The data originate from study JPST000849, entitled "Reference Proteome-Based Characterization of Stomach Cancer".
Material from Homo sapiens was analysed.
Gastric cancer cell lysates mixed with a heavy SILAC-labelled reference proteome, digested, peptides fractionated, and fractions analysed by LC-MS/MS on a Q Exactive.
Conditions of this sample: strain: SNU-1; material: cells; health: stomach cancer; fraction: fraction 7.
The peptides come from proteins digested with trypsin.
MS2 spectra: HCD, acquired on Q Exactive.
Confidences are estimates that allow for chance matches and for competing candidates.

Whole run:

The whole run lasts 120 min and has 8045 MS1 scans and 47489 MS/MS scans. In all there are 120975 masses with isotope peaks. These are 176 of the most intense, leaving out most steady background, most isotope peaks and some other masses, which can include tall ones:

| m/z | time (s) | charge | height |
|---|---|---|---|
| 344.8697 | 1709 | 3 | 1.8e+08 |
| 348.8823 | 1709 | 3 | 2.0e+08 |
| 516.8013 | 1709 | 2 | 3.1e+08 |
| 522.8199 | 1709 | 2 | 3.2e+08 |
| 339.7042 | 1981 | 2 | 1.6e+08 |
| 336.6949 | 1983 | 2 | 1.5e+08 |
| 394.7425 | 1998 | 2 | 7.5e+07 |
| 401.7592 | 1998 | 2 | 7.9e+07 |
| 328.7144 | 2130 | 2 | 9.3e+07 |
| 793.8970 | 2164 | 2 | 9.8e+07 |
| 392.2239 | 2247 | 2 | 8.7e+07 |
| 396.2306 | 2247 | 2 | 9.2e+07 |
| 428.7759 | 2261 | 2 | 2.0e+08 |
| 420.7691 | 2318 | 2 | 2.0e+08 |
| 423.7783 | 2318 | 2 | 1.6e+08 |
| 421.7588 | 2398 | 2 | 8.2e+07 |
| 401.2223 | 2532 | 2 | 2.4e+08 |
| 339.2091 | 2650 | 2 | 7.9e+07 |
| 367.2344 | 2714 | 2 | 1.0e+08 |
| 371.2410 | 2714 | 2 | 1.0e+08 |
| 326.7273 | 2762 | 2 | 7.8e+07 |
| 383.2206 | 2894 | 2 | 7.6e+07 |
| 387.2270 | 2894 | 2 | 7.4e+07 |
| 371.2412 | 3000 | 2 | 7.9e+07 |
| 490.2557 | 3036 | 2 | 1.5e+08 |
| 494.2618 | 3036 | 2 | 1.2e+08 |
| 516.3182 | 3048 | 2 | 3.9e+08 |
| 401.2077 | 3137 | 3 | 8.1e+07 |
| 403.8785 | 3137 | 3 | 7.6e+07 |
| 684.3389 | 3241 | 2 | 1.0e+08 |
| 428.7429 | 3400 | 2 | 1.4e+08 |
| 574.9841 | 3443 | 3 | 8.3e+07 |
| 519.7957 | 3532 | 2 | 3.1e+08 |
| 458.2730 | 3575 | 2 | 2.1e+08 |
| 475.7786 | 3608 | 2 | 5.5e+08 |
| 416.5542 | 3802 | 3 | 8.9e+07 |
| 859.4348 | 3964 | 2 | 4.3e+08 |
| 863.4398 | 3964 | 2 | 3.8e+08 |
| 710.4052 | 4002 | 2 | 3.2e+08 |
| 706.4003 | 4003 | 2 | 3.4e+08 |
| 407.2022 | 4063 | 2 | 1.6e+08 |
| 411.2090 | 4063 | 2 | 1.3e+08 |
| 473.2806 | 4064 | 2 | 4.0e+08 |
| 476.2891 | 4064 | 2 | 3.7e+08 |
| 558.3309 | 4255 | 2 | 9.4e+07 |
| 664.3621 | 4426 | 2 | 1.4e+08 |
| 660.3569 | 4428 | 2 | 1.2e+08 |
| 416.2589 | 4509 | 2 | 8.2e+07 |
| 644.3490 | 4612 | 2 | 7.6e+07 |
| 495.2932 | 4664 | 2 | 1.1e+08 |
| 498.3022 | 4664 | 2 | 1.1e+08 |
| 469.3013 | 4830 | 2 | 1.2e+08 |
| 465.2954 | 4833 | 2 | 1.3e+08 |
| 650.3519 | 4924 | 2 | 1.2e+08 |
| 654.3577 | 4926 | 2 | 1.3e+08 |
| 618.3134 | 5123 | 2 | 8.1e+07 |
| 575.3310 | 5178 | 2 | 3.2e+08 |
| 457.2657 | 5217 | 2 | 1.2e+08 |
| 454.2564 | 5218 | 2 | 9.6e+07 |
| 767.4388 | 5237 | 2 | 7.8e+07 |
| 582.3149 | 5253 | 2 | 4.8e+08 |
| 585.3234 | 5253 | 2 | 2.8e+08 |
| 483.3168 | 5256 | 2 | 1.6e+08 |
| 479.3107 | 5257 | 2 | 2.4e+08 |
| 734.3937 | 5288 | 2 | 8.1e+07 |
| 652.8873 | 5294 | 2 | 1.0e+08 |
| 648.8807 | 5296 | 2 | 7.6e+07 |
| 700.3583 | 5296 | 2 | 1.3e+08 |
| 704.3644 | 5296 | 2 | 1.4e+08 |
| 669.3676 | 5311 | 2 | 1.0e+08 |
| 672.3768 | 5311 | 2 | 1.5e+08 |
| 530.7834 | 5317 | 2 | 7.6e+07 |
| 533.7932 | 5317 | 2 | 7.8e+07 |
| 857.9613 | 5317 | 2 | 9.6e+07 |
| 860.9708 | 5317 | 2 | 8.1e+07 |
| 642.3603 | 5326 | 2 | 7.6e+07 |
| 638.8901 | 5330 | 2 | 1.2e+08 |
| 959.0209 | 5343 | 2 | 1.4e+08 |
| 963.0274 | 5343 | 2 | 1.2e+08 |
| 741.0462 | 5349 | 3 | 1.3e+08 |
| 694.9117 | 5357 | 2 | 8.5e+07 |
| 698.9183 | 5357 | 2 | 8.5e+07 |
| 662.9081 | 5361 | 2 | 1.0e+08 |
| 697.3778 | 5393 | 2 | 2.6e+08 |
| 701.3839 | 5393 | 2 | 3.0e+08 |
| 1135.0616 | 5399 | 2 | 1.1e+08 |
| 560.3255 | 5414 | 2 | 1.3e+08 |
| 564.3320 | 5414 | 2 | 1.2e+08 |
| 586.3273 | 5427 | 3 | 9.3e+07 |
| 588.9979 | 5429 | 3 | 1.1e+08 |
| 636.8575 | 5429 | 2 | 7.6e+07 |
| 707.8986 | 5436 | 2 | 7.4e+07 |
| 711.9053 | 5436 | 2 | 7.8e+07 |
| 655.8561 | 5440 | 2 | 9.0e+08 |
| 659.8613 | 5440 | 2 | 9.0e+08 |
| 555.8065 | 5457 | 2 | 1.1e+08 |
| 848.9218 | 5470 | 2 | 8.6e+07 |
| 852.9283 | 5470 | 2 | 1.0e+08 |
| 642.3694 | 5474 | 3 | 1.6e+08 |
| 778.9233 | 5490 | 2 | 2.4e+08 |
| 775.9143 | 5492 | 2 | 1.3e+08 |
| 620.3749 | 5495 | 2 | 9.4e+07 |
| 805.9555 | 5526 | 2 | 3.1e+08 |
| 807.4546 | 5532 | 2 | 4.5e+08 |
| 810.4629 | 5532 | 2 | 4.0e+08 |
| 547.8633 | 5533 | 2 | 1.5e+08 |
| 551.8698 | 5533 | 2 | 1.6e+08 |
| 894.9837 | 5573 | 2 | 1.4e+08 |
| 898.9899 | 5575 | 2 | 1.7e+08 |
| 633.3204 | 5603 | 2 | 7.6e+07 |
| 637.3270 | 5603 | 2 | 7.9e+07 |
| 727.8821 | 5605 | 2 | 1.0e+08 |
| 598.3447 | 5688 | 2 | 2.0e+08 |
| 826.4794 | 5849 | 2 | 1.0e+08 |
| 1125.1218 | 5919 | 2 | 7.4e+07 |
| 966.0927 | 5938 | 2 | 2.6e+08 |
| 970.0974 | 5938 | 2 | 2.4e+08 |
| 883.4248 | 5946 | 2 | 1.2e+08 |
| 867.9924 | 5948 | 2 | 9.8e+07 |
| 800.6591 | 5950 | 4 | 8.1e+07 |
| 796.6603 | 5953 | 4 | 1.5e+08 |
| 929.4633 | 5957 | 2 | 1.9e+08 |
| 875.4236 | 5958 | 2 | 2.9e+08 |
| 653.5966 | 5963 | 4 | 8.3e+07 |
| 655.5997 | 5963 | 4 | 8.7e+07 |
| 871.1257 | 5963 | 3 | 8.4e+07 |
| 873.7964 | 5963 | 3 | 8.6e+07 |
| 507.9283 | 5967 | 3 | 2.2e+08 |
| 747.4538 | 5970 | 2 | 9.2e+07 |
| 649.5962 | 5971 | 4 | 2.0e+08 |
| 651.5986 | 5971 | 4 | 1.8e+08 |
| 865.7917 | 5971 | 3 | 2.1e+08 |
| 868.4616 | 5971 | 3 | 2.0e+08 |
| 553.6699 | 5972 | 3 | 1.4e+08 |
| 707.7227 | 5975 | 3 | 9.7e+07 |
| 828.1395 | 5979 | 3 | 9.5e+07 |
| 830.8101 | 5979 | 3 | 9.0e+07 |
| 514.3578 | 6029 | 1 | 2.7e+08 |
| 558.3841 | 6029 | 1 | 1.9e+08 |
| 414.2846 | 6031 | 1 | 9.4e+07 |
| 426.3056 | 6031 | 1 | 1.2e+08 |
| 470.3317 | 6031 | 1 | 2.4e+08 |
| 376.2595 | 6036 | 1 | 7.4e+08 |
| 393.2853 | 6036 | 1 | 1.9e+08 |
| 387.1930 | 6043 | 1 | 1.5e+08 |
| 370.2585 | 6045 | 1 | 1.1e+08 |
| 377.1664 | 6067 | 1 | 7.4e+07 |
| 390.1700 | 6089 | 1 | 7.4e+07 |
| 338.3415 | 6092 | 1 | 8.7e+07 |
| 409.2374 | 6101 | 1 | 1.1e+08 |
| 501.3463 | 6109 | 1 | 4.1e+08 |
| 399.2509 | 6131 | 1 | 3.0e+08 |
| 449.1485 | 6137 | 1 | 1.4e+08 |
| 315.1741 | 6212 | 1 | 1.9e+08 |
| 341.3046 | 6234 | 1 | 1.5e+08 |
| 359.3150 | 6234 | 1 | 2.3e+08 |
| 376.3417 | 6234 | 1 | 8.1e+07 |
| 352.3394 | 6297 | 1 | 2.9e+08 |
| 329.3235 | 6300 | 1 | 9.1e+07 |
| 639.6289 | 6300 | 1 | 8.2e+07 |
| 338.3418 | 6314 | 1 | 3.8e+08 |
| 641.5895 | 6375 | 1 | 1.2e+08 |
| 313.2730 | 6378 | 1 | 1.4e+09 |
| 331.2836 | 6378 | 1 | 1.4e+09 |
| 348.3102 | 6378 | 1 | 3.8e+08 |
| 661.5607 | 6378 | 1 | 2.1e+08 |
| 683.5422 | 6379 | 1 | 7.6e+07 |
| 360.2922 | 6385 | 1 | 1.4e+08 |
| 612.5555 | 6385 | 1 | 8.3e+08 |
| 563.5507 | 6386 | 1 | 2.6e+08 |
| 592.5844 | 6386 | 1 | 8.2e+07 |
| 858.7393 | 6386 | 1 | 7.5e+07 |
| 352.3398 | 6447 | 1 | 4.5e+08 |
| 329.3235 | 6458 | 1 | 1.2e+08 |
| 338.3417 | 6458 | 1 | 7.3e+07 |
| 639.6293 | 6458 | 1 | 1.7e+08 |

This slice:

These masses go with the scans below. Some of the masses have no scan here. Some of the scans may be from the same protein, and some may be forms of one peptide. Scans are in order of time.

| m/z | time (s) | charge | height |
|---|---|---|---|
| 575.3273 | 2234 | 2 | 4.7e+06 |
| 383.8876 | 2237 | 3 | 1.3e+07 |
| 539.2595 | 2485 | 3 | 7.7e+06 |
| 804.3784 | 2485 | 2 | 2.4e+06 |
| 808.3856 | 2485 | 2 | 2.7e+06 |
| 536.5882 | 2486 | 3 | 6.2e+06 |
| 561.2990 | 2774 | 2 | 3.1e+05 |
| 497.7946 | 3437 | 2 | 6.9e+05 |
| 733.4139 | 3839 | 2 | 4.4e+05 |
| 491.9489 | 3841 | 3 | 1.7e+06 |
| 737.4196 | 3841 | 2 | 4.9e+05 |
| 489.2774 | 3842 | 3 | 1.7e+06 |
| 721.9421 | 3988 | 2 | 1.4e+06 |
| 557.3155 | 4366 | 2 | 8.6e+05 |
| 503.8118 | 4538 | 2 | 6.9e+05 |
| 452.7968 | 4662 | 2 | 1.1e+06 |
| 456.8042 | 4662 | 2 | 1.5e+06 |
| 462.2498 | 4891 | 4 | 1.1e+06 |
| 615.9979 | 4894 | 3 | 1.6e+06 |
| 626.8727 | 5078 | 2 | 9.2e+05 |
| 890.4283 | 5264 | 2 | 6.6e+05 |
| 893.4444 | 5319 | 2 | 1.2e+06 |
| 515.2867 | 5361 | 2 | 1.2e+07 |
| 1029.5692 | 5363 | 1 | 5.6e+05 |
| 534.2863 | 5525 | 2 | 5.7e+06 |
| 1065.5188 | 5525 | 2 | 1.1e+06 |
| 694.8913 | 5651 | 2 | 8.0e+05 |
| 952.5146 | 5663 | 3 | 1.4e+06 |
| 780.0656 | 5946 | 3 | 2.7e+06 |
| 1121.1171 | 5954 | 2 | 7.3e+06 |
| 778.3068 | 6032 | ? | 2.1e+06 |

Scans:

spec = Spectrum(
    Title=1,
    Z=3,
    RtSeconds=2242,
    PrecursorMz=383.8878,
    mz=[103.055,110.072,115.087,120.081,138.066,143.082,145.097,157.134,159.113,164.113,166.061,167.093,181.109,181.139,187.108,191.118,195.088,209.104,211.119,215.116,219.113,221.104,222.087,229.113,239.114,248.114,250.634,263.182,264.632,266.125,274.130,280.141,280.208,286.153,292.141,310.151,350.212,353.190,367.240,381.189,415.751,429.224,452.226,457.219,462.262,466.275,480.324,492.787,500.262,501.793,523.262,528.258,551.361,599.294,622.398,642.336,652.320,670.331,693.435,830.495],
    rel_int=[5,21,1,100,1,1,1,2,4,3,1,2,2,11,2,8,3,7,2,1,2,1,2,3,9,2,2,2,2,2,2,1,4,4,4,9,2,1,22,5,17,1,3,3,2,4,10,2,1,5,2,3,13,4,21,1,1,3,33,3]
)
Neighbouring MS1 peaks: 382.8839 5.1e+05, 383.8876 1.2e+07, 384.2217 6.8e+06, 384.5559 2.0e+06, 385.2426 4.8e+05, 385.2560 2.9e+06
Peptide call: FATHAAALSVR[Label:13C(6)] - 99%
Protein: Splicing factor, proline- and glutamine-rich (SFPQ, P23246)
Ion assignments:
m/z 110.072: immonium H
m/z 115.087: AA-CO internal
m/z 120.081: immonium F
m/z 143.082: AA internal
m/z 159.113: SV-CO internal
m/z 164.113: y1-NH3
m/z 181.109: HA-CO internal
m/z 181.139: y1
m/z 187.108: SV internal
m/z 191.118: a2
m/z 209.104: HA internal
m/z 211.119: TH-CO internal
m/z 219.113: b2
m/z 221.104: TH-H2O internal
m/z 229.113: b4²⁺
m/z 239.114: TH internal
m/z 263.182: y2-NH3
m/z 264.632: b5²⁺
m/z 280.141: HAA internal
m/z 280.208: y2
m/z 292.141: ATH-H2O internal
m/z 310.151: ATH internal
m/z 350.212: y3-NH3
m/z 367.240: y3
m/z 381.189: ATHA internal
m/z 415.751: y8²⁺
m/z 429.224: a4
m/z 457.219: b4
m/z 466.275: y9²⁺
m/z 480.324: y4
m/z 492.787: y10-H2O²⁺
m/z 500.262: a5
m/z 501.793: y10²⁺
m/z 528.258: b5
m/z 551.361: y5
m/z 599.294: b6
m/z 622.398: y6
m/z 642.336: a7
m/z 652.320: b7-H2O
m/z 670.331: b7
m/z 693.435: y7
m/z 830.495: y8

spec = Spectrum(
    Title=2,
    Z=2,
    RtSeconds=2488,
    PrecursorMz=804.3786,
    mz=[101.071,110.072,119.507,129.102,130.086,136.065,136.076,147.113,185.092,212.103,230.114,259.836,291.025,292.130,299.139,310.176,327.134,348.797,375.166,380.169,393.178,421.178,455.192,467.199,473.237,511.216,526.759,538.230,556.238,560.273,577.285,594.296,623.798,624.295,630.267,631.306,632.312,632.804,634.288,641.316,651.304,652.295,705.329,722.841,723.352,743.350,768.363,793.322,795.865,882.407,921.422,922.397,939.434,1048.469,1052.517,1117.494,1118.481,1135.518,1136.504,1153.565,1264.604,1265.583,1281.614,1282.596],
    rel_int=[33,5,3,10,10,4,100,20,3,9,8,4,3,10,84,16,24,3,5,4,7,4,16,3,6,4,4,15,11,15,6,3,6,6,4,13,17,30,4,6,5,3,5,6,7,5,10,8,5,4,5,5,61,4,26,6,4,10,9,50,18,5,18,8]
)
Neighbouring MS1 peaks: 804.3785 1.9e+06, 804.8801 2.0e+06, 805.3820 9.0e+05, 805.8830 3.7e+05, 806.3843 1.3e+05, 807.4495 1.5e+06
Peptide call: YYQTIGNHASYYK - 99%
Protein: 26S proteasome non-ATPase regulatory subunit 13 (PSMD13, Q9UNM6)
Ion assignments:
m/z 101.071: immonium Q
m/z 110.072: immonium H
m/z 129.102: y1-H2O
m/z 130.086: y1-NH3
m/z 136.076: immonium Y
m/z 147.113: y1
m/z 212.103: QT-H2O internal
m/z 230.114: QT internal
m/z 292.130: YQ internal
m/z 299.139: a2
m/z 310.176: y2
m/z 327.134: b2
m/z 375.166: YQT-H2O internal
m/z 380.169: GNHA internal
m/z 393.178: YQT internal
m/z 455.192: b3
m/z 473.237: y3
m/z 526.759: y9²⁺
m/z 538.230: b4-H2O
m/z 556.238: b4
m/z 560.273: y4
m/z 577.285: y10²⁺
m/z 631.306: y5
m/z 632.312: y11-H2O²⁺
m/z 632.804: y11-NH3²⁺
m/z 641.316: y11²⁺
m/z 651.304: b5-H2O
m/z 652.295: b5-NH3
m/z 722.841: y12²⁺
m/z 768.363: y6
m/z 795.865: parent-NH3²⁺
m/z 882.407: y7
m/z 921.422: y8-H2O
m/z 922.397: y8-NH3
m/z 939.434: y8
m/z 1048.469: b9
m/z 1052.517: y9
m/z 1117.494: b10-H2O
m/z 1118.481: b10-NH3
m/z 1135.518: b10
m/z 1153.565: y10
m/z 1264.604: y11-NH3
m/z 1281.614: y11

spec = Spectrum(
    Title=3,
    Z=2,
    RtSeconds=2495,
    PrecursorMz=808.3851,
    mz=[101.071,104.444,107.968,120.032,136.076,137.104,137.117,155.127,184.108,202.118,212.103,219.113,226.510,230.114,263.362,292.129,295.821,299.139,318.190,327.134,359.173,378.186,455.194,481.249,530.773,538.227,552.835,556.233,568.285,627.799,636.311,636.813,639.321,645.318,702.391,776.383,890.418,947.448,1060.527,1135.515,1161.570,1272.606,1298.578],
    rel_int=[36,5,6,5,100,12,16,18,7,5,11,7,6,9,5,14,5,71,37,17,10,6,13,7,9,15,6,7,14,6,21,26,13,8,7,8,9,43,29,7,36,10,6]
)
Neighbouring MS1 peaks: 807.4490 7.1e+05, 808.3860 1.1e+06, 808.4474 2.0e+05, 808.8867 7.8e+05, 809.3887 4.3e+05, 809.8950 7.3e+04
Against scan 2, this peptide measures about 8.01 Da heavier. The peaks in common include that scan's b2, b3, b4 and b10. Shifted by that mass: that scan's y1 to 155.127, y2 to 318.190, y3 to 481.249, y4 to 568.285, y5 to 639.321.
Peptide call: YYQTIGNHASYYK[Label:13C(6)15N(2)] - 99%
Protein: 26S proteasome non-ATPase regulatory subunit 13 (PSMD13, Q9UNM6)
Ion assignments:
m/z 101.071: immonium Q
m/z 136.076: immonium Y
m/z 137.117: y1-H2O
m/z 155.127: y1
m/z 202.118: QT-CO internal
m/z 212.103: QT-H2O internal
m/z 230.114: QT internal
m/z 292.129: YQ internal
m/z 299.139: a2
m/z 318.190: y2
m/z 327.134: b2
m/z 455.194: b3
m/z 481.249: y3
m/z 530.773: y9²⁺
m/z 538.227: b4-H2O
m/z 556.233: b4
m/z 568.285: y4
m/z 636.311: y11-H2O²⁺
m/z 636.813: y11-NH3²⁺
m/z 639.321: y5
m/z 645.318: y11²⁺
m/z 776.383: y6
m/z 890.418: y7
m/z 947.448: y8
m/z 1060.527: y9
m/z 1135.515: b10
m/z 1161.570: y10
m/z 1272.606: y11-NH3
m/z 1298.578: b11

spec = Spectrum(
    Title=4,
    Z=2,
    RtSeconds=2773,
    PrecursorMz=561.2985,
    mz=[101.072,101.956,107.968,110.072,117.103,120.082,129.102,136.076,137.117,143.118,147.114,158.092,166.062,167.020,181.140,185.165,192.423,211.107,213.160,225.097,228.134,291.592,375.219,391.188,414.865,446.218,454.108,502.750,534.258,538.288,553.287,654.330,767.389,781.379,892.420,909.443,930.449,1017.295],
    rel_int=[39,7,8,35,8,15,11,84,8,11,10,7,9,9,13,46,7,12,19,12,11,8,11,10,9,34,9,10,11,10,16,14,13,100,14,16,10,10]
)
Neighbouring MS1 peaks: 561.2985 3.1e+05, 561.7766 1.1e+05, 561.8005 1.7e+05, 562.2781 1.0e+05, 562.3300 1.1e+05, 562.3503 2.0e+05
Peptide call: VIQPMGMSPR[Label:13C(6)] - 70%
Protein: Chaperone Ric-8A (RIC8A, Q9NPQ8), if the peptide is right
Ion assignments:
m/z 101.072: immonium Q
m/z 181.140: y1
m/z 185.165: a2
m/z 213.160: b2
m/z 391.188: y7²⁺
m/z 446.218: y8-H2O²⁺
m/z 553.287: y5
m/z 781.379: y7
m/z 892.420: y8-NH3
m/z 909.443: y8

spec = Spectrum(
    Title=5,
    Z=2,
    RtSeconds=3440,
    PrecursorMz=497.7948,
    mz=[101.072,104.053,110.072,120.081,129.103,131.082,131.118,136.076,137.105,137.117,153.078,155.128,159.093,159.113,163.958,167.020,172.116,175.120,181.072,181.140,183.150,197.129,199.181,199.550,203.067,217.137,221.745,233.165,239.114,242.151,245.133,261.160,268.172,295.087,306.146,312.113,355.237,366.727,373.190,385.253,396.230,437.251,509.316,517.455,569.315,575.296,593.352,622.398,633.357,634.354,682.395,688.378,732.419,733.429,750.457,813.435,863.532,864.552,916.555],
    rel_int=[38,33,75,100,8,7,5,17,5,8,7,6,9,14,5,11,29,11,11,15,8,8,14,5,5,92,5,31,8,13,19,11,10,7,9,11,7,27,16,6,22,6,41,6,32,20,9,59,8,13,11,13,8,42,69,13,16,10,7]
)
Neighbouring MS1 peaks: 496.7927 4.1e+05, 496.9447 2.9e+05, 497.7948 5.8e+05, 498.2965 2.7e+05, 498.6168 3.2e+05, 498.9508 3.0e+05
Peptide call: MLQLIQSR[Label:13C(6)] - 99%
Protein: Endoplasmic reticulum-Golgi intermediate compartment protein 2 (ERGIC2, Q96RQ1)
Ion assignments:
m/z 101.072: immonium Q
m/z 104.053: immonium M
m/z 181.140: y1
m/z 217.137: a2
m/z 242.151: LQ internal
m/z 245.133: b2
m/z 268.172: y2
m/z 355.237: LQL internal
m/z 366.727: y6-H2O²⁺
m/z 373.190: b3
m/z 396.230: y3
m/z 509.316: y4
m/z 622.398: y5
m/z 733.429: y6-NH3
m/z 750.457: y6
m/z 863.532: y7

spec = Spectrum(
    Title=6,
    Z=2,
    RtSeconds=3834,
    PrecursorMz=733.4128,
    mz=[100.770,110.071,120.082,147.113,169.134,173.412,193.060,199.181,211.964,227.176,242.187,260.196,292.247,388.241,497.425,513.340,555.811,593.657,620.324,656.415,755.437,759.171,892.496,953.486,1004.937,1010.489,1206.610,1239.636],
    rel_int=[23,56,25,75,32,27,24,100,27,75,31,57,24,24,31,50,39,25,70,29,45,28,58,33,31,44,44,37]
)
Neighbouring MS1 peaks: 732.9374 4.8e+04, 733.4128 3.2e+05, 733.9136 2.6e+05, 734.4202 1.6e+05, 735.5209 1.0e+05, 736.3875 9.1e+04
Peptide call: LLEAFHNQGPVIK - 99%
Protein: Small ribosomal subunit protein uS7m (MRPS7, Q9Y2R9)
Ion assignments:
m/z 110.071: immonium H
m/z 120.082: immonium F
m/z 147.113: y1
m/z 199.181: a2
m/z 227.176: b2
m/z 242.187: y2-H2O
m/z 260.196: y2
m/z 513.340: y5
m/z 555.811: y10²⁺
m/z 620.324: y11²⁺
m/z 755.437: y7
m/z 892.496: y8
m/z 953.486: b8
m/z 1010.489: b9
m/z 1206.610: b11
m/z 1239.636: y11

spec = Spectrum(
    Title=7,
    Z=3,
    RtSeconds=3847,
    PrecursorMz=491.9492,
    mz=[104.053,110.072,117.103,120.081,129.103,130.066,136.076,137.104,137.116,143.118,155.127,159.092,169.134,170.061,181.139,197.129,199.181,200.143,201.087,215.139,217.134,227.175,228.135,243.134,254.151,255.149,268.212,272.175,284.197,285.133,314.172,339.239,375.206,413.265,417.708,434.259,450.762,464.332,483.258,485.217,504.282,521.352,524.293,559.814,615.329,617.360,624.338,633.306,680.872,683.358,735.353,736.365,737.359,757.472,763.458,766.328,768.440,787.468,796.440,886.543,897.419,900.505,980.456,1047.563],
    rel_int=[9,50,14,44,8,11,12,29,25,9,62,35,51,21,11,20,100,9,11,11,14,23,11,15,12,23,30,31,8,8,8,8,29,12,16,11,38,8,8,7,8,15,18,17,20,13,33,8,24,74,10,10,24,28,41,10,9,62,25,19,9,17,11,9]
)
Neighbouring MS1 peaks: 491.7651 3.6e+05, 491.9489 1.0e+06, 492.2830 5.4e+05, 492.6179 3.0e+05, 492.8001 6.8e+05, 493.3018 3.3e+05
Compared with scan 6, this peptide measures about 8.01 Da heavier. The peaks in common include scan 6's b2. Moved by the same mass: that scan's y1 to 155.127, y2 to 268.212, y5 to 521.352, y7 to 763.458, y8 to 900.505.
Peptide call: LLEAFHNQGPVIK[Label:13C(6)15N(2)] - 99%
Protein: Small ribosomal subunit protein uS7m (MRPS7, Q9Y2R9)
Ion assignments:
m/z 110.072: immonium H
m/z 120.081: immonium F
m/z 137.116: y1-H2O
m/z 155.127: y1
m/z 199.181: a2
m/z 227.175: b2
m/z 254.151: GPV internal
m/z 268.212: y2
m/z 314.172: LEA internal
m/z 450.762: y8²⁺
m/z 464.332: y4
m/z 485.217: EAFH internal
m/z 521.352: y5
m/z 524.293: y9²⁺
m/z 559.814: y10²⁺
m/z 615.329: y11-H2O²⁺
m/z 624.338: y11²⁺
m/z 680.872: y12²⁺
m/z 763.458: y7
m/z 900.505: y8
m/z 1047.563: y9

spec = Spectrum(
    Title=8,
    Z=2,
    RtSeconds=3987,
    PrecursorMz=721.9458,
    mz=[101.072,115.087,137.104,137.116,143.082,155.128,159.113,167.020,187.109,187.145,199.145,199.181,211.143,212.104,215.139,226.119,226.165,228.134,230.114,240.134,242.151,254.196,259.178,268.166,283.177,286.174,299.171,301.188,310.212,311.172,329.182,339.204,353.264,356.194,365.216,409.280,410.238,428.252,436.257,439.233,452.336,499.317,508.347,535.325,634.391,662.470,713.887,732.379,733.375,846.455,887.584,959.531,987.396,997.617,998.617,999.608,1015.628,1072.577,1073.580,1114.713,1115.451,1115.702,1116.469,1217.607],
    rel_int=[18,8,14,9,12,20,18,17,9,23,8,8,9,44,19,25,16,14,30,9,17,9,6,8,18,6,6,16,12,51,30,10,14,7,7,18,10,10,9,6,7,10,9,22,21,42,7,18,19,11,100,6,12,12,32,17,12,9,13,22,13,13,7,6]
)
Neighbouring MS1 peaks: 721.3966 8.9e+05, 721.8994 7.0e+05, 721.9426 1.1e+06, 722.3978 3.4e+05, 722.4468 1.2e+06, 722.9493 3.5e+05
Peptide call: AASVVQPQPLVVVK[Label:13C(6)15N(2)] - 99%
Protein: Bromodomain-containing protein 4 (BRD4, O60885)
Ion assignments:
m/z 101.072: immonium Q
m/z 115.087: a2
m/z 137.116: y1-H2O
m/z 143.082: b2
m/z 155.128: y1
m/z 159.113: SV-CO internal
m/z 187.109: SV internal
m/z 199.145: VV internal
m/z 211.143: PL internal
m/z 212.104: b3-H2O
m/z 226.119: QP internal
m/z 228.134: VQ internal
m/z 230.114: b3
m/z 254.196: y2
m/z 268.166: SVV-H2O internal
m/z 286.174: SVV internal
m/z 301.188: a4
m/z 310.212: PLV internal
m/z 311.172: b4-H2O
m/z 329.182: b4
m/z 339.204: QPL internal
m/z 353.264: y3
m/z 409.280: PLVV internal
m/z 410.238: b5-H2O
m/z 428.252: b5
m/z 436.257: PQPL internal
m/z 452.336: y4
m/z 508.347: PLVVV internal
m/z 535.325: PQPLV internal
m/z 634.391: PQPLVV internal
m/z 662.470: y6
m/z 887.584: y8
m/z 998.617: y9-NH3
m/z 1114.713: y10

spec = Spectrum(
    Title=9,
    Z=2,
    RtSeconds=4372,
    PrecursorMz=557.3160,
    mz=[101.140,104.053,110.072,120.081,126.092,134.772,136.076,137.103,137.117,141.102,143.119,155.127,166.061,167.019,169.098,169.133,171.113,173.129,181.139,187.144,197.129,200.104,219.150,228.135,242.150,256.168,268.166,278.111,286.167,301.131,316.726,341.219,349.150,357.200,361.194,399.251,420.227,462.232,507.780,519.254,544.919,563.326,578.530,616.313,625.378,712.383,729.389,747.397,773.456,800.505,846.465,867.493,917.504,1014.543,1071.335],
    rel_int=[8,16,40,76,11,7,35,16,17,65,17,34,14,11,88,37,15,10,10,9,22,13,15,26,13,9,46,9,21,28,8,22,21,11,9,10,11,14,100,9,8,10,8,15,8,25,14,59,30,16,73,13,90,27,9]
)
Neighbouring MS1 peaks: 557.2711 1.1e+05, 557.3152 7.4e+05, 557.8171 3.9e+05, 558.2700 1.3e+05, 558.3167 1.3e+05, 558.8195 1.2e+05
Peptide call: VPAVANYIMK[Label:13C(6)15N(2)] - 99%
Protein: Activity-dependent neuroprotector homeobox protein (ADNP, Q9H2P0)
Ion assignments:
m/z 104.053: immonium M
m/z 136.076: immonium Y
m/z 137.117: y1-H2O
m/z 141.102: PA-CO internal
m/z 143.119: AV-CO internal
m/z 155.127: y1
m/z 169.098: PA internal
m/z 169.133: a2
m/z 171.113: AV internal
m/z 197.129: b2
m/z 242.150: AVA internal
m/z 268.166: b3
m/z 286.167: y2
m/z 349.150: ANY internal
m/z 399.251: y3
m/z 462.232: ANYI internal
m/z 507.780: y9²⁺
m/z 616.313: PAVANY internal
m/z 747.397: y6
m/z 846.465: y7
m/z 917.504: y8

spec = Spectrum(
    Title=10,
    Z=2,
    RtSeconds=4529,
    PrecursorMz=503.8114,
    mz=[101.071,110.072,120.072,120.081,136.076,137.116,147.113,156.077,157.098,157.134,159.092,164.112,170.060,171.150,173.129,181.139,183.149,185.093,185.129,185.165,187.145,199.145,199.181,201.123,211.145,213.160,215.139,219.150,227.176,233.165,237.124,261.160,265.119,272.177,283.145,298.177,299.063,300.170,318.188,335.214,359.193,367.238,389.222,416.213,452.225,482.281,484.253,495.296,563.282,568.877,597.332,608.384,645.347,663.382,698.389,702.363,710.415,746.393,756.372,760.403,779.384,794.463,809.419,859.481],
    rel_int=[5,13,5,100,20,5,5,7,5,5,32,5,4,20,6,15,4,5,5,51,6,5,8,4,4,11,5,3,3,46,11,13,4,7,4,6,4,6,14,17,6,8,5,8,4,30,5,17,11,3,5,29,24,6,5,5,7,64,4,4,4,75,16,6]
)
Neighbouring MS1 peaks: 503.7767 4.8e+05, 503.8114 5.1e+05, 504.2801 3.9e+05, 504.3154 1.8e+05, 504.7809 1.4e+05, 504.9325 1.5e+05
Peptide call: VIWLQSVR[Label:13C(6)] - 99%
Protein: Chaperone Ric-8A (RIC8A, Q9NPQ8)
Ion assignments:
m/z 101.071: immonium Q
m/z 159.092: immonium W
m/z 164.112: y1-NH3
m/z 181.139: y1
m/z 185.165: a2
m/z 213.160: b2
m/z 367.238: y3
m/z 389.222: y6-NH3²⁺
m/z 495.296: y4
m/z 608.384: y5
m/z 794.463: y6

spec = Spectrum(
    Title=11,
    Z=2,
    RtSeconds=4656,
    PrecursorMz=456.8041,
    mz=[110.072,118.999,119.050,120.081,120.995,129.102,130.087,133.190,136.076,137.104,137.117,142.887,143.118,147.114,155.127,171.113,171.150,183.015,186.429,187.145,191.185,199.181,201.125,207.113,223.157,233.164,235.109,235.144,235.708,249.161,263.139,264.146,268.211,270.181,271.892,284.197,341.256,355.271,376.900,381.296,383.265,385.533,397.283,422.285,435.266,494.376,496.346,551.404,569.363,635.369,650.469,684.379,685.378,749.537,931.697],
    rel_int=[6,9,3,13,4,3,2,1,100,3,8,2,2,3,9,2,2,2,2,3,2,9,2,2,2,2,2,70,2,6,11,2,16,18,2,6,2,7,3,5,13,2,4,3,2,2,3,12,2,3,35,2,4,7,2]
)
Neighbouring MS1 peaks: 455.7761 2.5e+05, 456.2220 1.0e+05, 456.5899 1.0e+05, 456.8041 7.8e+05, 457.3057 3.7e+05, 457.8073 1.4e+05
Peptide call: YVVGLIIK[Label:13C(6)15N(2)] - 99%
Protein: Exportin-1 (XPO1, O14980)
Ion assignments:
m/z 136.076: immonium Y
m/z 137.117: y1-H2O
m/z 143.118: GL-CO internal
m/z 155.127: y1
m/z 171.113: GL internal
m/z 235.144: a2
m/z 263.139: b2
m/z 268.211: y2
m/z 270.181: VGL internal
m/z 284.197: GLI internal
m/z 381.296: y3
m/z 383.265: VGLI internal
m/z 397.283: GLII internal
m/z 494.376: y4
m/z 551.404: y5
m/z 650.469: y6
m/z 749.537: y7

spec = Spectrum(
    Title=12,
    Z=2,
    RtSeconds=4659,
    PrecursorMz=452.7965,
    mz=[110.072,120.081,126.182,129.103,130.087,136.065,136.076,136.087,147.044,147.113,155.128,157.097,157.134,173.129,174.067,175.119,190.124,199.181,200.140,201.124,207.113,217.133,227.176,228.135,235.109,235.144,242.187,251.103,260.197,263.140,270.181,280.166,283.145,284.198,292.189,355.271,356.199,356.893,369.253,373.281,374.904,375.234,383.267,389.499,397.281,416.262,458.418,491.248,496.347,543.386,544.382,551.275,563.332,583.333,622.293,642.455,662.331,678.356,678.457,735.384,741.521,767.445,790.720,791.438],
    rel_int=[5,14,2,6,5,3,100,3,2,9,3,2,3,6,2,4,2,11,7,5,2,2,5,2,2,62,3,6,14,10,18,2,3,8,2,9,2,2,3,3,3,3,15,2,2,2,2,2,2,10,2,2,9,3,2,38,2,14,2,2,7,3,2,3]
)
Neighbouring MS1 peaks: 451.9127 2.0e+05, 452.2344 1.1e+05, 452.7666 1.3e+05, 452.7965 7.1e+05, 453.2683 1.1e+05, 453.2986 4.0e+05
Relative to scan 11, the neutral mass is about 8.02 Da lighter. Shared peaks include that scan's b2. Moved by the same mass: that scan's y1 to 147.113, y2 to 260.197, y3 to 373.281, y5 to 543.386, y6 to 642.455.
Peptide call: YVVGLIIK - 99%
Protein: Exportin-1 (XPO1, O14980)
Ion assignments:
m/z 129.103: y1-H2O
m/z 130.087: y1-NH3
m/z 136.076: immonium Y
m/z 147.113: y1
m/z 157.097: VG internal
m/z 199.181: LI-CO internal
m/z 227.176: LI internal
m/z 235.144: a2
m/z 242.187: y2-H2O
m/z 260.197: y2
m/z 263.140: b2
m/z 270.181: VGL internal
m/z 284.198: GLI internal
m/z 355.271: y3-H2O
m/z 373.281: y3
m/z 383.267: VGLI internal
m/z 397.281: GLII internal
m/z 543.386: y5
m/z 642.455: y6
m/z 741.521: y7

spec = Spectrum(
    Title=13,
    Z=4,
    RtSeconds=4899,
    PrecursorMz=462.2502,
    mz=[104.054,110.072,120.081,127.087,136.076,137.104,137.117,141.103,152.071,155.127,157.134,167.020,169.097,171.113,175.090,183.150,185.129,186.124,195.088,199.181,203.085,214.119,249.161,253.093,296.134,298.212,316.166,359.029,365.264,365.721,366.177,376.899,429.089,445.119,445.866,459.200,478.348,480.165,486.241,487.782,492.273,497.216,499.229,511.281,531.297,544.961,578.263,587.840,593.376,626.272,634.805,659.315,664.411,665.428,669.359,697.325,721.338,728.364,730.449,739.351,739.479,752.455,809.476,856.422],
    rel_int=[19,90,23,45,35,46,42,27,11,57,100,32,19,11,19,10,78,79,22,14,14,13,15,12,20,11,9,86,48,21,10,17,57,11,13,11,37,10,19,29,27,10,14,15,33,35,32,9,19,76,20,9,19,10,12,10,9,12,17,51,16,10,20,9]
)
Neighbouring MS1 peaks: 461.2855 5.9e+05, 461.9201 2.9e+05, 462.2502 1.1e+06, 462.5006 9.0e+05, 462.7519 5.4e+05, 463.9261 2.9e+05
Peptide call: NVTGHYISPFHDIPLK[Label:13C(6)15N(2)] - 99%
Protein: Inorganic pyrophosphatase 2, mitochondrial (PPA2, Q9H2U2)
Ion assignments:
m/z 110.072: immonium H
m/z 120.081: immonium F
m/z 136.076: immonium Y
m/z 137.117: y1-H2O
m/z 155.127: y1
m/z 186.124: a2
m/z 214.119: b2
m/z 296.134: TGH internal
m/z 365.264: y3
m/z 365.721: y6²⁺
m/z 366.177: HDI internal
m/z 459.200: TGHY internal
m/z 478.348: y4
m/z 487.782: y8²⁺
m/z 492.273: y12³⁺
m/z 497.216: PFHD internal
m/z 511.281: y13³⁺
m/z 531.297: y9²⁺
m/z 544.961: y14³⁺
m/z 587.840: y10²⁺
m/z 593.376: y5

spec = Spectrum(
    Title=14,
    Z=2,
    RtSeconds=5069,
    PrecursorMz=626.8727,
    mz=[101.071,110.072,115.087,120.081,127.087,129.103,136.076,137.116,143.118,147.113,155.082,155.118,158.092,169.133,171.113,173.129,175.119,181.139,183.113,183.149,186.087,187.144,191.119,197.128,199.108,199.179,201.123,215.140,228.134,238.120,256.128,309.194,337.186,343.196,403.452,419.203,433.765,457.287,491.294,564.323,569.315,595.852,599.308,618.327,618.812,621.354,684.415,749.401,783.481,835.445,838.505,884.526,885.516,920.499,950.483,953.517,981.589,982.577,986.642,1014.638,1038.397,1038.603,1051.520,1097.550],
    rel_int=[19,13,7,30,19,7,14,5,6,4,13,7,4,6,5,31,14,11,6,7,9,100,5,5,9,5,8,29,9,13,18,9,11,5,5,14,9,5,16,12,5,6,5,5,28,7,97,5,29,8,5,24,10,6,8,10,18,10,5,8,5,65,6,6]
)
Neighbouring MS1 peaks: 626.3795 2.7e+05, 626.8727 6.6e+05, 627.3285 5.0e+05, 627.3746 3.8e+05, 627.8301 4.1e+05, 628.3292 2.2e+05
Peptide call: TLGPTVGGLLYR[Label:13C(6)] - 99%
Protein: Solute carrier family 67 member A1 (SLC67A1, Q96BI1)
Ion assignments:
m/z 127.087: GP-CO internal
m/z 136.076: immonium Y
m/z 143.118: LG-CO internal
m/z 155.082: GP internal
m/z 171.113: LG internal
m/z 173.129: TV-CO internal
m/z 181.139: y1
m/z 183.113: TV-H2O internal
m/z 187.144: a2
m/z 197.128: b2-H2O
m/z 199.108: PT internal
m/z 201.123: TV internal
m/z 215.140: b2
m/z 228.134: GGL internal
m/z 238.120: GPT-H2O internal
m/z 256.128: GPT internal
m/z 433.765: y8-H2O²⁺
m/z 457.287: y3
m/z 491.294: y9²⁺
m/z 684.415: y6
m/z 783.481: y7
m/z 884.526: y8
m/z 981.589: y9
m/z 1038.603: y10

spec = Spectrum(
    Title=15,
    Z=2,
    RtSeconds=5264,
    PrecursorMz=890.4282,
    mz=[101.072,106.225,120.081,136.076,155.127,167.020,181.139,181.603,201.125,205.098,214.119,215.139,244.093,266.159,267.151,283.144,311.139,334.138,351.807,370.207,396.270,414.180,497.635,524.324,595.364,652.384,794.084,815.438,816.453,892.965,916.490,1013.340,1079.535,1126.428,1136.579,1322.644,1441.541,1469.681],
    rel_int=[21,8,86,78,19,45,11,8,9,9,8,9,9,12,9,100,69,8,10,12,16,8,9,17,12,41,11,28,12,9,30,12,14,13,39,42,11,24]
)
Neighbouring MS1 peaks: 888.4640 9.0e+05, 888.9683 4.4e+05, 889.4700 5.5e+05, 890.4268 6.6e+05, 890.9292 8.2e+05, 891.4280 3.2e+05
Peptide call: YFFGEGYTYGAQLQK[Label:13C(6)15N(2)] - 99%
Protein: RNA demethylase ALKBH5 (ALKBH5, Q6P6C2)
Ion assignments:
m/z 101.072: immonium Q
m/z 120.081: immonium F
m/z 136.076: immonium Y
m/z 155.127: y1
m/z 205.098: FG internal
m/z 244.093: GEG internal
m/z 266.159: y2-NH3
m/z 283.144: a2
m/z 311.139: b2
m/z 334.138: FGE internal
m/z 370.207: QLQ internal
m/z 396.270: y3
m/z 524.324: y4
m/z 595.364: y5
m/z 652.384: y6
m/z 815.438: y7
m/z 916.490: y8
m/z 1136.579: y10
m/z 1322.644: y12

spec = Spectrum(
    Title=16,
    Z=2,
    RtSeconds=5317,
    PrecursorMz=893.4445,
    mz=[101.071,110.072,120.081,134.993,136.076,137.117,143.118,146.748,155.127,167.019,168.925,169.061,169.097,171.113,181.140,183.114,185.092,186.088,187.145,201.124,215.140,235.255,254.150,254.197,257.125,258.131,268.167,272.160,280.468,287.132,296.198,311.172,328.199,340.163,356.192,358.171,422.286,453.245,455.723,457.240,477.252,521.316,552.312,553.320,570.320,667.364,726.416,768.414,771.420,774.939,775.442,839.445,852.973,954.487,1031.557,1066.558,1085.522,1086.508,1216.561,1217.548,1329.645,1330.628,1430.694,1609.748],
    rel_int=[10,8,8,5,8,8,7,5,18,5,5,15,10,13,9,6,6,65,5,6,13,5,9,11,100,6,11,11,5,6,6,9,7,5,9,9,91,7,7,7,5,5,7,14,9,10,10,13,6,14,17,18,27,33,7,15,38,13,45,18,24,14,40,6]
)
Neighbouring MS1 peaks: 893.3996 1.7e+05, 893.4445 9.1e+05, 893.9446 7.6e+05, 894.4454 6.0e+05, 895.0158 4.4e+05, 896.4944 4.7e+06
Peptide call: GQAVTLMMDATNMPAVK[Label:13C(6)15N(2)] - 99%
Protein: Squalene synthase (FDFT1, P37268)
Ion assignments:
m/z 101.071: immonium Q
m/z 137.117: y1-H2O
m/z 143.118: AV-CO internal
m/z 155.127: y1
m/z 169.061: b2-NH3
m/z 169.097: PA internal
m/z 171.113: AV internal
m/z 183.114: VT-H2O internal
m/z 186.088: b2
m/z 187.145: TL-CO internal
m/z 201.124: VT internal
m/z 215.140: TL internal
m/z 254.150: AVT-H2O internal
m/z 254.197: y2
m/z 257.125: b3
m/z 268.167: PAV internal
m/z 272.160: AVT internal
m/z 328.199: a4
m/z 356.192: b4
m/z 422.286: y4
m/z 457.240: b5
m/z 552.312: b6-H2O
m/z 553.320: y5
m/z 570.320: b6
m/z 667.364: y6
m/z 768.414: y7
m/z 839.445: y8
m/z 954.487: y9
m/z 1085.522: y10
m/z 1216.561: y11
m/z 1329.645: y12
m/z 1430.694: y13

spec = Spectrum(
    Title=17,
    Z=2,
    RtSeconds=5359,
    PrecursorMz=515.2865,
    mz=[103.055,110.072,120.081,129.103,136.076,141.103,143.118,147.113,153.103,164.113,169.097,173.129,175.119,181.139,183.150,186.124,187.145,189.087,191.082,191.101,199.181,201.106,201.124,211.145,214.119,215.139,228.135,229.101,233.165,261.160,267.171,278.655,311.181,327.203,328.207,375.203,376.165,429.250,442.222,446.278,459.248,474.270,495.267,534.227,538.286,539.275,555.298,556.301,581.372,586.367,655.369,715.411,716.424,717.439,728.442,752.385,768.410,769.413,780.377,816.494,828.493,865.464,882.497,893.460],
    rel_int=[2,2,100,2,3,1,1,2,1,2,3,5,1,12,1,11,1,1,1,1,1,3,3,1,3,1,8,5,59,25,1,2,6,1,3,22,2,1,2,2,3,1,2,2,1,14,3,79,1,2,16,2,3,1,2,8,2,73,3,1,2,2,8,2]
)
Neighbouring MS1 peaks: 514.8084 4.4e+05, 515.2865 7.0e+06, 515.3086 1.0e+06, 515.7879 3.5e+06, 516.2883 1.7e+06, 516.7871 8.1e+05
Peptide call: FLNVPMFR[Label:13C(6)] - 99%
Protein: Exportin-1 (XPO1, O14980)
Ion assignments:
m/z 120.081: immonium F
m/z 164.113: y1-NH3
m/z 181.139: y1
m/z 186.124: NV-CO internal
m/z 201.106: PM-CO internal
m/z 214.119: NV internal
m/z 228.135: LN internal
m/z 229.101: PM internal
m/z 233.165: a2
m/z 261.160: b2
m/z 278.655: y4²⁺
m/z 311.181: y2-NH3
m/z 327.203: LNV internal
m/z 328.207: y2
m/z 375.203: b3
m/z 442.222: y3-NH3
m/z 446.278: a4
m/z 459.248: y3
m/z 474.270: b4
m/z 539.275: y4-NH3
m/z 556.301: y4
m/z 655.369: y5
m/z 752.385: y6-NH3
m/z 769.413: y6
m/z 865.464: y7-NH3
m/z 882.497: y7

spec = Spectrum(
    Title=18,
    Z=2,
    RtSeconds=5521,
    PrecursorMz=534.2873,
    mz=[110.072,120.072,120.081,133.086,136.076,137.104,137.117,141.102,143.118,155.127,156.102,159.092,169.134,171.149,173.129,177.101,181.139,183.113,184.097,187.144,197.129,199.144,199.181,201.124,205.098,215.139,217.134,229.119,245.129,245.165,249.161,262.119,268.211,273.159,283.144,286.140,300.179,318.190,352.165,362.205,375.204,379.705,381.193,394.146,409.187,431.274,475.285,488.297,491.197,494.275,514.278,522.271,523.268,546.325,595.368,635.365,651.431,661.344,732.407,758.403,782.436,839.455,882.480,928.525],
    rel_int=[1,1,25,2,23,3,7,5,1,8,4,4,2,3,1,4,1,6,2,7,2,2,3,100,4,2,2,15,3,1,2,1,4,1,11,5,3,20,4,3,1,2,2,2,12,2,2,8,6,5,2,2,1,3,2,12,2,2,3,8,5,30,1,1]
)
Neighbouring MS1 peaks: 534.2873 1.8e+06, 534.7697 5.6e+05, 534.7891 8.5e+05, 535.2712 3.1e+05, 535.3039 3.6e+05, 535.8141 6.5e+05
Peptide call: DLGFFGIYK[Label:13C(6)15N(2)] - 99%
Protein: Electrogenic aspartate/glutamate antiporter SLC25A13, mitochondrial (SLC25A13, Q9UJS0)
Ion assignments:
m/z 120.081: immonium F
m/z 136.076: immonium Y
m/z 137.117: y1-H2O
m/z 155.127: y1
m/z 177.101: GF-CO internal
m/z 201.124: a2
m/z 205.098: GF internal
m/z 229.119: b2
m/z 286.140: b3
m/z 300.179: y2-H2O
m/z 318.190: y2
m/z 352.165: GFF internal
m/z 409.187: GFFG internal
m/z 431.274: y3
m/z 488.297: y4
m/z 635.365: y5
m/z 782.436: y6
m/z 839.455: y7

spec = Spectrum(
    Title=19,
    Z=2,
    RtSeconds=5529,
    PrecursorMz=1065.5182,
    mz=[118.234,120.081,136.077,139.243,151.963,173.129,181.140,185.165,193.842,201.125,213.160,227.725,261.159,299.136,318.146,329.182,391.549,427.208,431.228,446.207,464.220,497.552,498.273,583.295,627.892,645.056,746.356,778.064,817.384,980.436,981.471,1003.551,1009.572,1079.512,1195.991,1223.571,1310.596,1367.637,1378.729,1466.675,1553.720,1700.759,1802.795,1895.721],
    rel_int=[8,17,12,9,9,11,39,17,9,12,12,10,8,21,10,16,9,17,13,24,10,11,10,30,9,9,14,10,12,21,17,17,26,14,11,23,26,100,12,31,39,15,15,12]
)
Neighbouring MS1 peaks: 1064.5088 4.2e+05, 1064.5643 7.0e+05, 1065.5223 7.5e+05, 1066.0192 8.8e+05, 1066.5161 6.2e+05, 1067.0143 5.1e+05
Peptide call: ISGATFSVGSGSVYAYGVMDR[Label:13C(6)] - 99%
Protein: Proteasome subunit beta type-5 (PSMB5, P28074)
Ion assignments:
m/z 120.081: immonium F
m/z 136.077: immonium Y
m/z 173.129: a2
m/z 181.140: y1
m/z 201.125: b2
m/z 329.182: b4
m/z 427.208: y3
m/z 583.295: y5
m/z 746.356: y6
m/z 817.384: y7
m/z 980.436: y8
m/z 1079.512: y9
m/z 1223.571: y11
m/z 1310.596: y12
m/z 1367.637: y13
m/z 1466.675: y14
m/z 1553.720: y15

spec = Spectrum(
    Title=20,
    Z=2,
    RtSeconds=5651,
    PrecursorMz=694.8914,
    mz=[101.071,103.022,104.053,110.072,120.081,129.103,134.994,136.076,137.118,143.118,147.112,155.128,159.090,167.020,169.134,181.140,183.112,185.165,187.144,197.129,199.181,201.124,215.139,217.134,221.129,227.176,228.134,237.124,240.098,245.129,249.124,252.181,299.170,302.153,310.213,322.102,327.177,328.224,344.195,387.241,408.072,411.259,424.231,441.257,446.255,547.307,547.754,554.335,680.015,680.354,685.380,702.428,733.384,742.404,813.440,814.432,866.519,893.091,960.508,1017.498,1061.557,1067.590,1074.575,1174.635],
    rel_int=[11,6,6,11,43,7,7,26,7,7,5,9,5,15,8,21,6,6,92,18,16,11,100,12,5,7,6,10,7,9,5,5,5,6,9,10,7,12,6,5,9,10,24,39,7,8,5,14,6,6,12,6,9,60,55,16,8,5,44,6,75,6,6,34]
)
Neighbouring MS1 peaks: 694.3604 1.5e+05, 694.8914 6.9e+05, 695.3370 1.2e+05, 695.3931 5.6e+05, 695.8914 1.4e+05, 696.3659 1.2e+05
Peptide call: TLITFAGMIPYR[Label:13C(6)] - 99%
Protein: Nuclear pore complex protein Nup93 (NUP93, Q8N1F7)
Ion assignments:
m/z 104.053: immonium M
m/z 120.081: immonium F
m/z 136.076: immonium Y
m/z 181.140: y1
m/z 187.144: a2
m/z 197.129: b2-H2O
m/z 199.181: LI-CO internal
m/z 215.139: b2
m/z 221.129: TF-CO internal
m/z 227.176: LI internal
m/z 249.124: TF internal
m/z 302.153: GMI internal
m/z 310.213: b3-H2O
m/z 327.177: y2-NH3
m/z 328.224: b3
m/z 411.259: b4-H2O
m/z 424.231: y3-NH3
m/z 441.257: y3
m/z 554.335: y4
m/z 685.380: y5
m/z 742.404: y6
m/z 813.440: y7
m/z 960.508: y8
m/z 1061.557: y9
m/z 1174.635: y10

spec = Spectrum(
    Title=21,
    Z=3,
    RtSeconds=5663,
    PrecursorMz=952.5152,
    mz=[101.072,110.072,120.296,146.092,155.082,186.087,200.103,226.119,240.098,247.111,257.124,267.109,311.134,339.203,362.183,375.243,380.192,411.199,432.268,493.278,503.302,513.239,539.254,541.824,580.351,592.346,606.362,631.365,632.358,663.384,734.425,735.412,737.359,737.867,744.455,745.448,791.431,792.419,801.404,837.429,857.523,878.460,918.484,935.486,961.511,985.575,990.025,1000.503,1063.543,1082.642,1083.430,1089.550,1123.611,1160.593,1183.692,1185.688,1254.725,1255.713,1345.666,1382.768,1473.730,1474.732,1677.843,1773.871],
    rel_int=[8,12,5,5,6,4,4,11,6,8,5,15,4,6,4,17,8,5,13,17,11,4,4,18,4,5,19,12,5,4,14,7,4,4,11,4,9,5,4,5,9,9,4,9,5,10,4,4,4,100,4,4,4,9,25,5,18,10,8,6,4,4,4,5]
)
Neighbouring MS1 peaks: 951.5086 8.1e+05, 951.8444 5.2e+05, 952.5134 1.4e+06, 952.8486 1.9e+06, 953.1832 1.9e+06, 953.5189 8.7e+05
Peptide call: HELLLGAGSGPGAGQQQATPGALLQAGPPR[Label:13C(6)] - 99%
Protein: U5 small nuclear ribonucleoprotein 40 kDa protein (SNRNP40, Q96DI7)
Ion assignments:
m/z 101.072: immonium Q
m/z 110.072: immonium H
m/z 155.082: GP internal
m/z 186.087: GQ internal
m/z 200.103: QA internal
m/z 226.119: PGA internal
m/z 257.124: QQ internal
m/z 267.109: b2
m/z 339.203: PGAL internal
m/z 362.183: b3-H2O
m/z 375.243: y3
m/z 380.192: b3
m/z 411.199: PGAGQ internal
m/z 432.268: y4
m/z 493.278: b4
m/z 503.302: y5
m/z 539.254: PGAGQQ internal
m/z 541.824: y11²⁺
m/z 592.346: y12²⁺
m/z 606.362: b5
m/z 631.365: y6
m/z 663.384: b6
m/z 734.425: b7
m/z 744.455: y7
m/z 791.431: b8
m/z 801.404: b17²⁺
m/z 857.523: y8
m/z 878.460: b9
m/z 935.486: b10
m/z 985.575: y10
m/z 1082.642: y11
m/z 1089.550: b12
m/z 1160.593: b13
m/z 1183.692: y12
m/z 1254.725: y13
m/z 1345.666: b15
m/z 1382.768: y14
m/z 1473.730: b16
m/z 1474.732: b16 isotope
m/z 1773.871: b19

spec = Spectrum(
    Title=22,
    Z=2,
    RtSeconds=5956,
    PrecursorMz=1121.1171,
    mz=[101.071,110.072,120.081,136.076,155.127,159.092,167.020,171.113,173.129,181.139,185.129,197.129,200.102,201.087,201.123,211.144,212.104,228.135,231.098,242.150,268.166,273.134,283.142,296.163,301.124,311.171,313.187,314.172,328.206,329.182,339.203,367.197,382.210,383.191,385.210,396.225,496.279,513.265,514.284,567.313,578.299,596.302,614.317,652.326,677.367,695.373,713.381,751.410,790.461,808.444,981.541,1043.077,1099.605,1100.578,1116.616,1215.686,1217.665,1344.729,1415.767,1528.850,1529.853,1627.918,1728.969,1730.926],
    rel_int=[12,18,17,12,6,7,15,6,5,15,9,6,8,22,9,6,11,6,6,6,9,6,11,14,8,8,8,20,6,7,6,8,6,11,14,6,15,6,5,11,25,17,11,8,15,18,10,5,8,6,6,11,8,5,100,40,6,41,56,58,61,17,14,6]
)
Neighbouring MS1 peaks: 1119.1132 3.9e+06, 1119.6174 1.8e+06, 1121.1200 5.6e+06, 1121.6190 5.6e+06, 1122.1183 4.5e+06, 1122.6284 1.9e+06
Peptide call: EALAQTVLAEVPTQLVSYFR[Label:13C(6)] - 99%
Protein: Copine-1 (CPNE1, Q99829)
Ion assignments:
m/z 101.071: immonium Q
m/z 120.081: immonium F
m/z 136.076: immonium Y
m/z 173.129: TV-CO internal
m/z 181.139: y1
m/z 185.129: AL internal
m/z 197.129: VP internal
m/z 200.102: AQ internal
m/z 201.087: b2
m/z 201.123: TV internal
m/z 242.150: QL internal
m/z 296.163: b3-H2O
m/z 311.171: QTV-H2O internal
m/z 313.187: LAQ internal
m/z 314.172: b3
m/z 328.206: y2
m/z 329.182: QTV internal
m/z 367.197: b4-H2O
m/z 385.210: b4
m/z 513.265: b5
m/z 578.299: y4
m/z 596.302: b6-H2O
m/z 614.317: b6
m/z 677.367: y5
m/z 695.373: b7-H2O
m/z 713.381: b7
m/z 790.461: y6
m/z 1116.616: y9
m/z 1215.686: y10
m/z 1344.729: y11
m/z 1415.767: y12
m/z 1528.850: y13
m/z 1529.853: y13 isotope
m/z 1627.918: y14
m/z 1728.969: y15

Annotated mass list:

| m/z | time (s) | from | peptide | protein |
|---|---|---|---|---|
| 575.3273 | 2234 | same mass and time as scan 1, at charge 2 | FATHAAALSVR[Label:13C(6)] | SFPQ |
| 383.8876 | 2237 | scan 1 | FATHAAALSVR[Label:13C(6)] | SFPQ |
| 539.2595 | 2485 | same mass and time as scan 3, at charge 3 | YYQTIGNHASYYK[Label:13C(6)15N(2)] | PSMD13 |
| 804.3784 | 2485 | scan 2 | YYQTIGNHASYYK | PSMD13 |
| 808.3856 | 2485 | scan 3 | YYQTIGNHASYYK[Label:13C(6)15N(2)] | PSMD13 |
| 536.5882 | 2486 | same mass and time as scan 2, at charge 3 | YYQTIGNHASYYK | PSMD13 |
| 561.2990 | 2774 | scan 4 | VIQPMGMSPR[Label:13C(6)] (uncertain) | RIC8A, if the peptide is right |
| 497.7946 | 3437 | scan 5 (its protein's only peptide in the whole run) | MLQLIQSR[Label:13C(6)] | ERGIC2 (rests on one peptide) |
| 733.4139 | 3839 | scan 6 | LLEAFHNQGPVIK | MRPS7 |
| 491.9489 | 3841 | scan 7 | LLEAFHNQGPVIK[Label:13C(6)15N(2)] | MRPS7 |
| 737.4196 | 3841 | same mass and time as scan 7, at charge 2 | LLEAFHNQGPVIK[Label:13C(6)15N(2)] | MRPS7 |
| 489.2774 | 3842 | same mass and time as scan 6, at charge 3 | LLEAFHNQGPVIK | MRPS7 |
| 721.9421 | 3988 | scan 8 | AASVVQPQPLVVVK[Label:13C(6)15N(2)] | BRD4 |
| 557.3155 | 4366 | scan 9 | VPAVANYIMK[Label:13C(6)15N(2)] | ADNP |
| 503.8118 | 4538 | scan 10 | VIWLQSVR[Label:13C(6)] | RIC8A |
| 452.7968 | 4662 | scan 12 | YVVGLIIK | XPO1 |
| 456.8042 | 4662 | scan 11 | YVVGLIIK[Label:13C(6)15N(2)] | XPO1 |
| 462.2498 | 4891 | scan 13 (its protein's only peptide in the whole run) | NVTGHYISPFHDIPLK[Label:13C(6)15N(2)] | PPA2 (rests on one peptide) |
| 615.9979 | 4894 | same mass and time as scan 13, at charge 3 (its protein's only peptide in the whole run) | NVTGHYISPFHDIPLK[Label:13C(6)15N(2)] | PPA2 (rests on one peptide) |
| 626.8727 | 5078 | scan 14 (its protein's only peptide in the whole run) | TLGPTVGGLLYR[Label:13C(6)] | SLC67A1 (rests on one peptide) |
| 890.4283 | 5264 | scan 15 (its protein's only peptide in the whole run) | YFFGEGYTYGAQLQK[Label:13C(6)15N(2)] | ALKBH5 (rests on one peptide) |
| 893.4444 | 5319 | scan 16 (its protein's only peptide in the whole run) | GQAVTLMMDATNMPAVK[Label:13C(6)15N(2)] | FDFT1 (rests on one peptide) |
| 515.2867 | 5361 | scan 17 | FLNVPMFR[Label:13C(6)] | XPO1 |
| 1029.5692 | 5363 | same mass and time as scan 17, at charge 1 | FLNVPMFR[Label:13C(6)] | XPO1 |
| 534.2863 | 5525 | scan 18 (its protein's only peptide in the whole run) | DLGFFGIYK[Label:13C(6)15N(2)] | SLC25A13 (rests on one peptide) |
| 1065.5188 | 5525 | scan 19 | ISGATFSVGSGSVYAYGVMDR[Label:13C(6)] | PSMB5 |
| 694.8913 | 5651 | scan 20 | TLITFAGMIPYR[Label:13C(6)] | NUP93 |
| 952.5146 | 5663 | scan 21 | HELLLGAGSGPGAGQQQATPGALLQAGPPR[Label:13C(6)] | SNRNP40 |
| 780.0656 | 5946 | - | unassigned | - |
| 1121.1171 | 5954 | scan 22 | EALAQTVLAEVPTQLVSYFR[Label:13C(6)] | CPNE1 |
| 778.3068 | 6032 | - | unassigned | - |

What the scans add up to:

- Scans 11, 12 and 17: 2 peptides of Exportin-1 (XPO1, O14980). These scans cover residues 105-112 and 254-261 of its 1071 residues.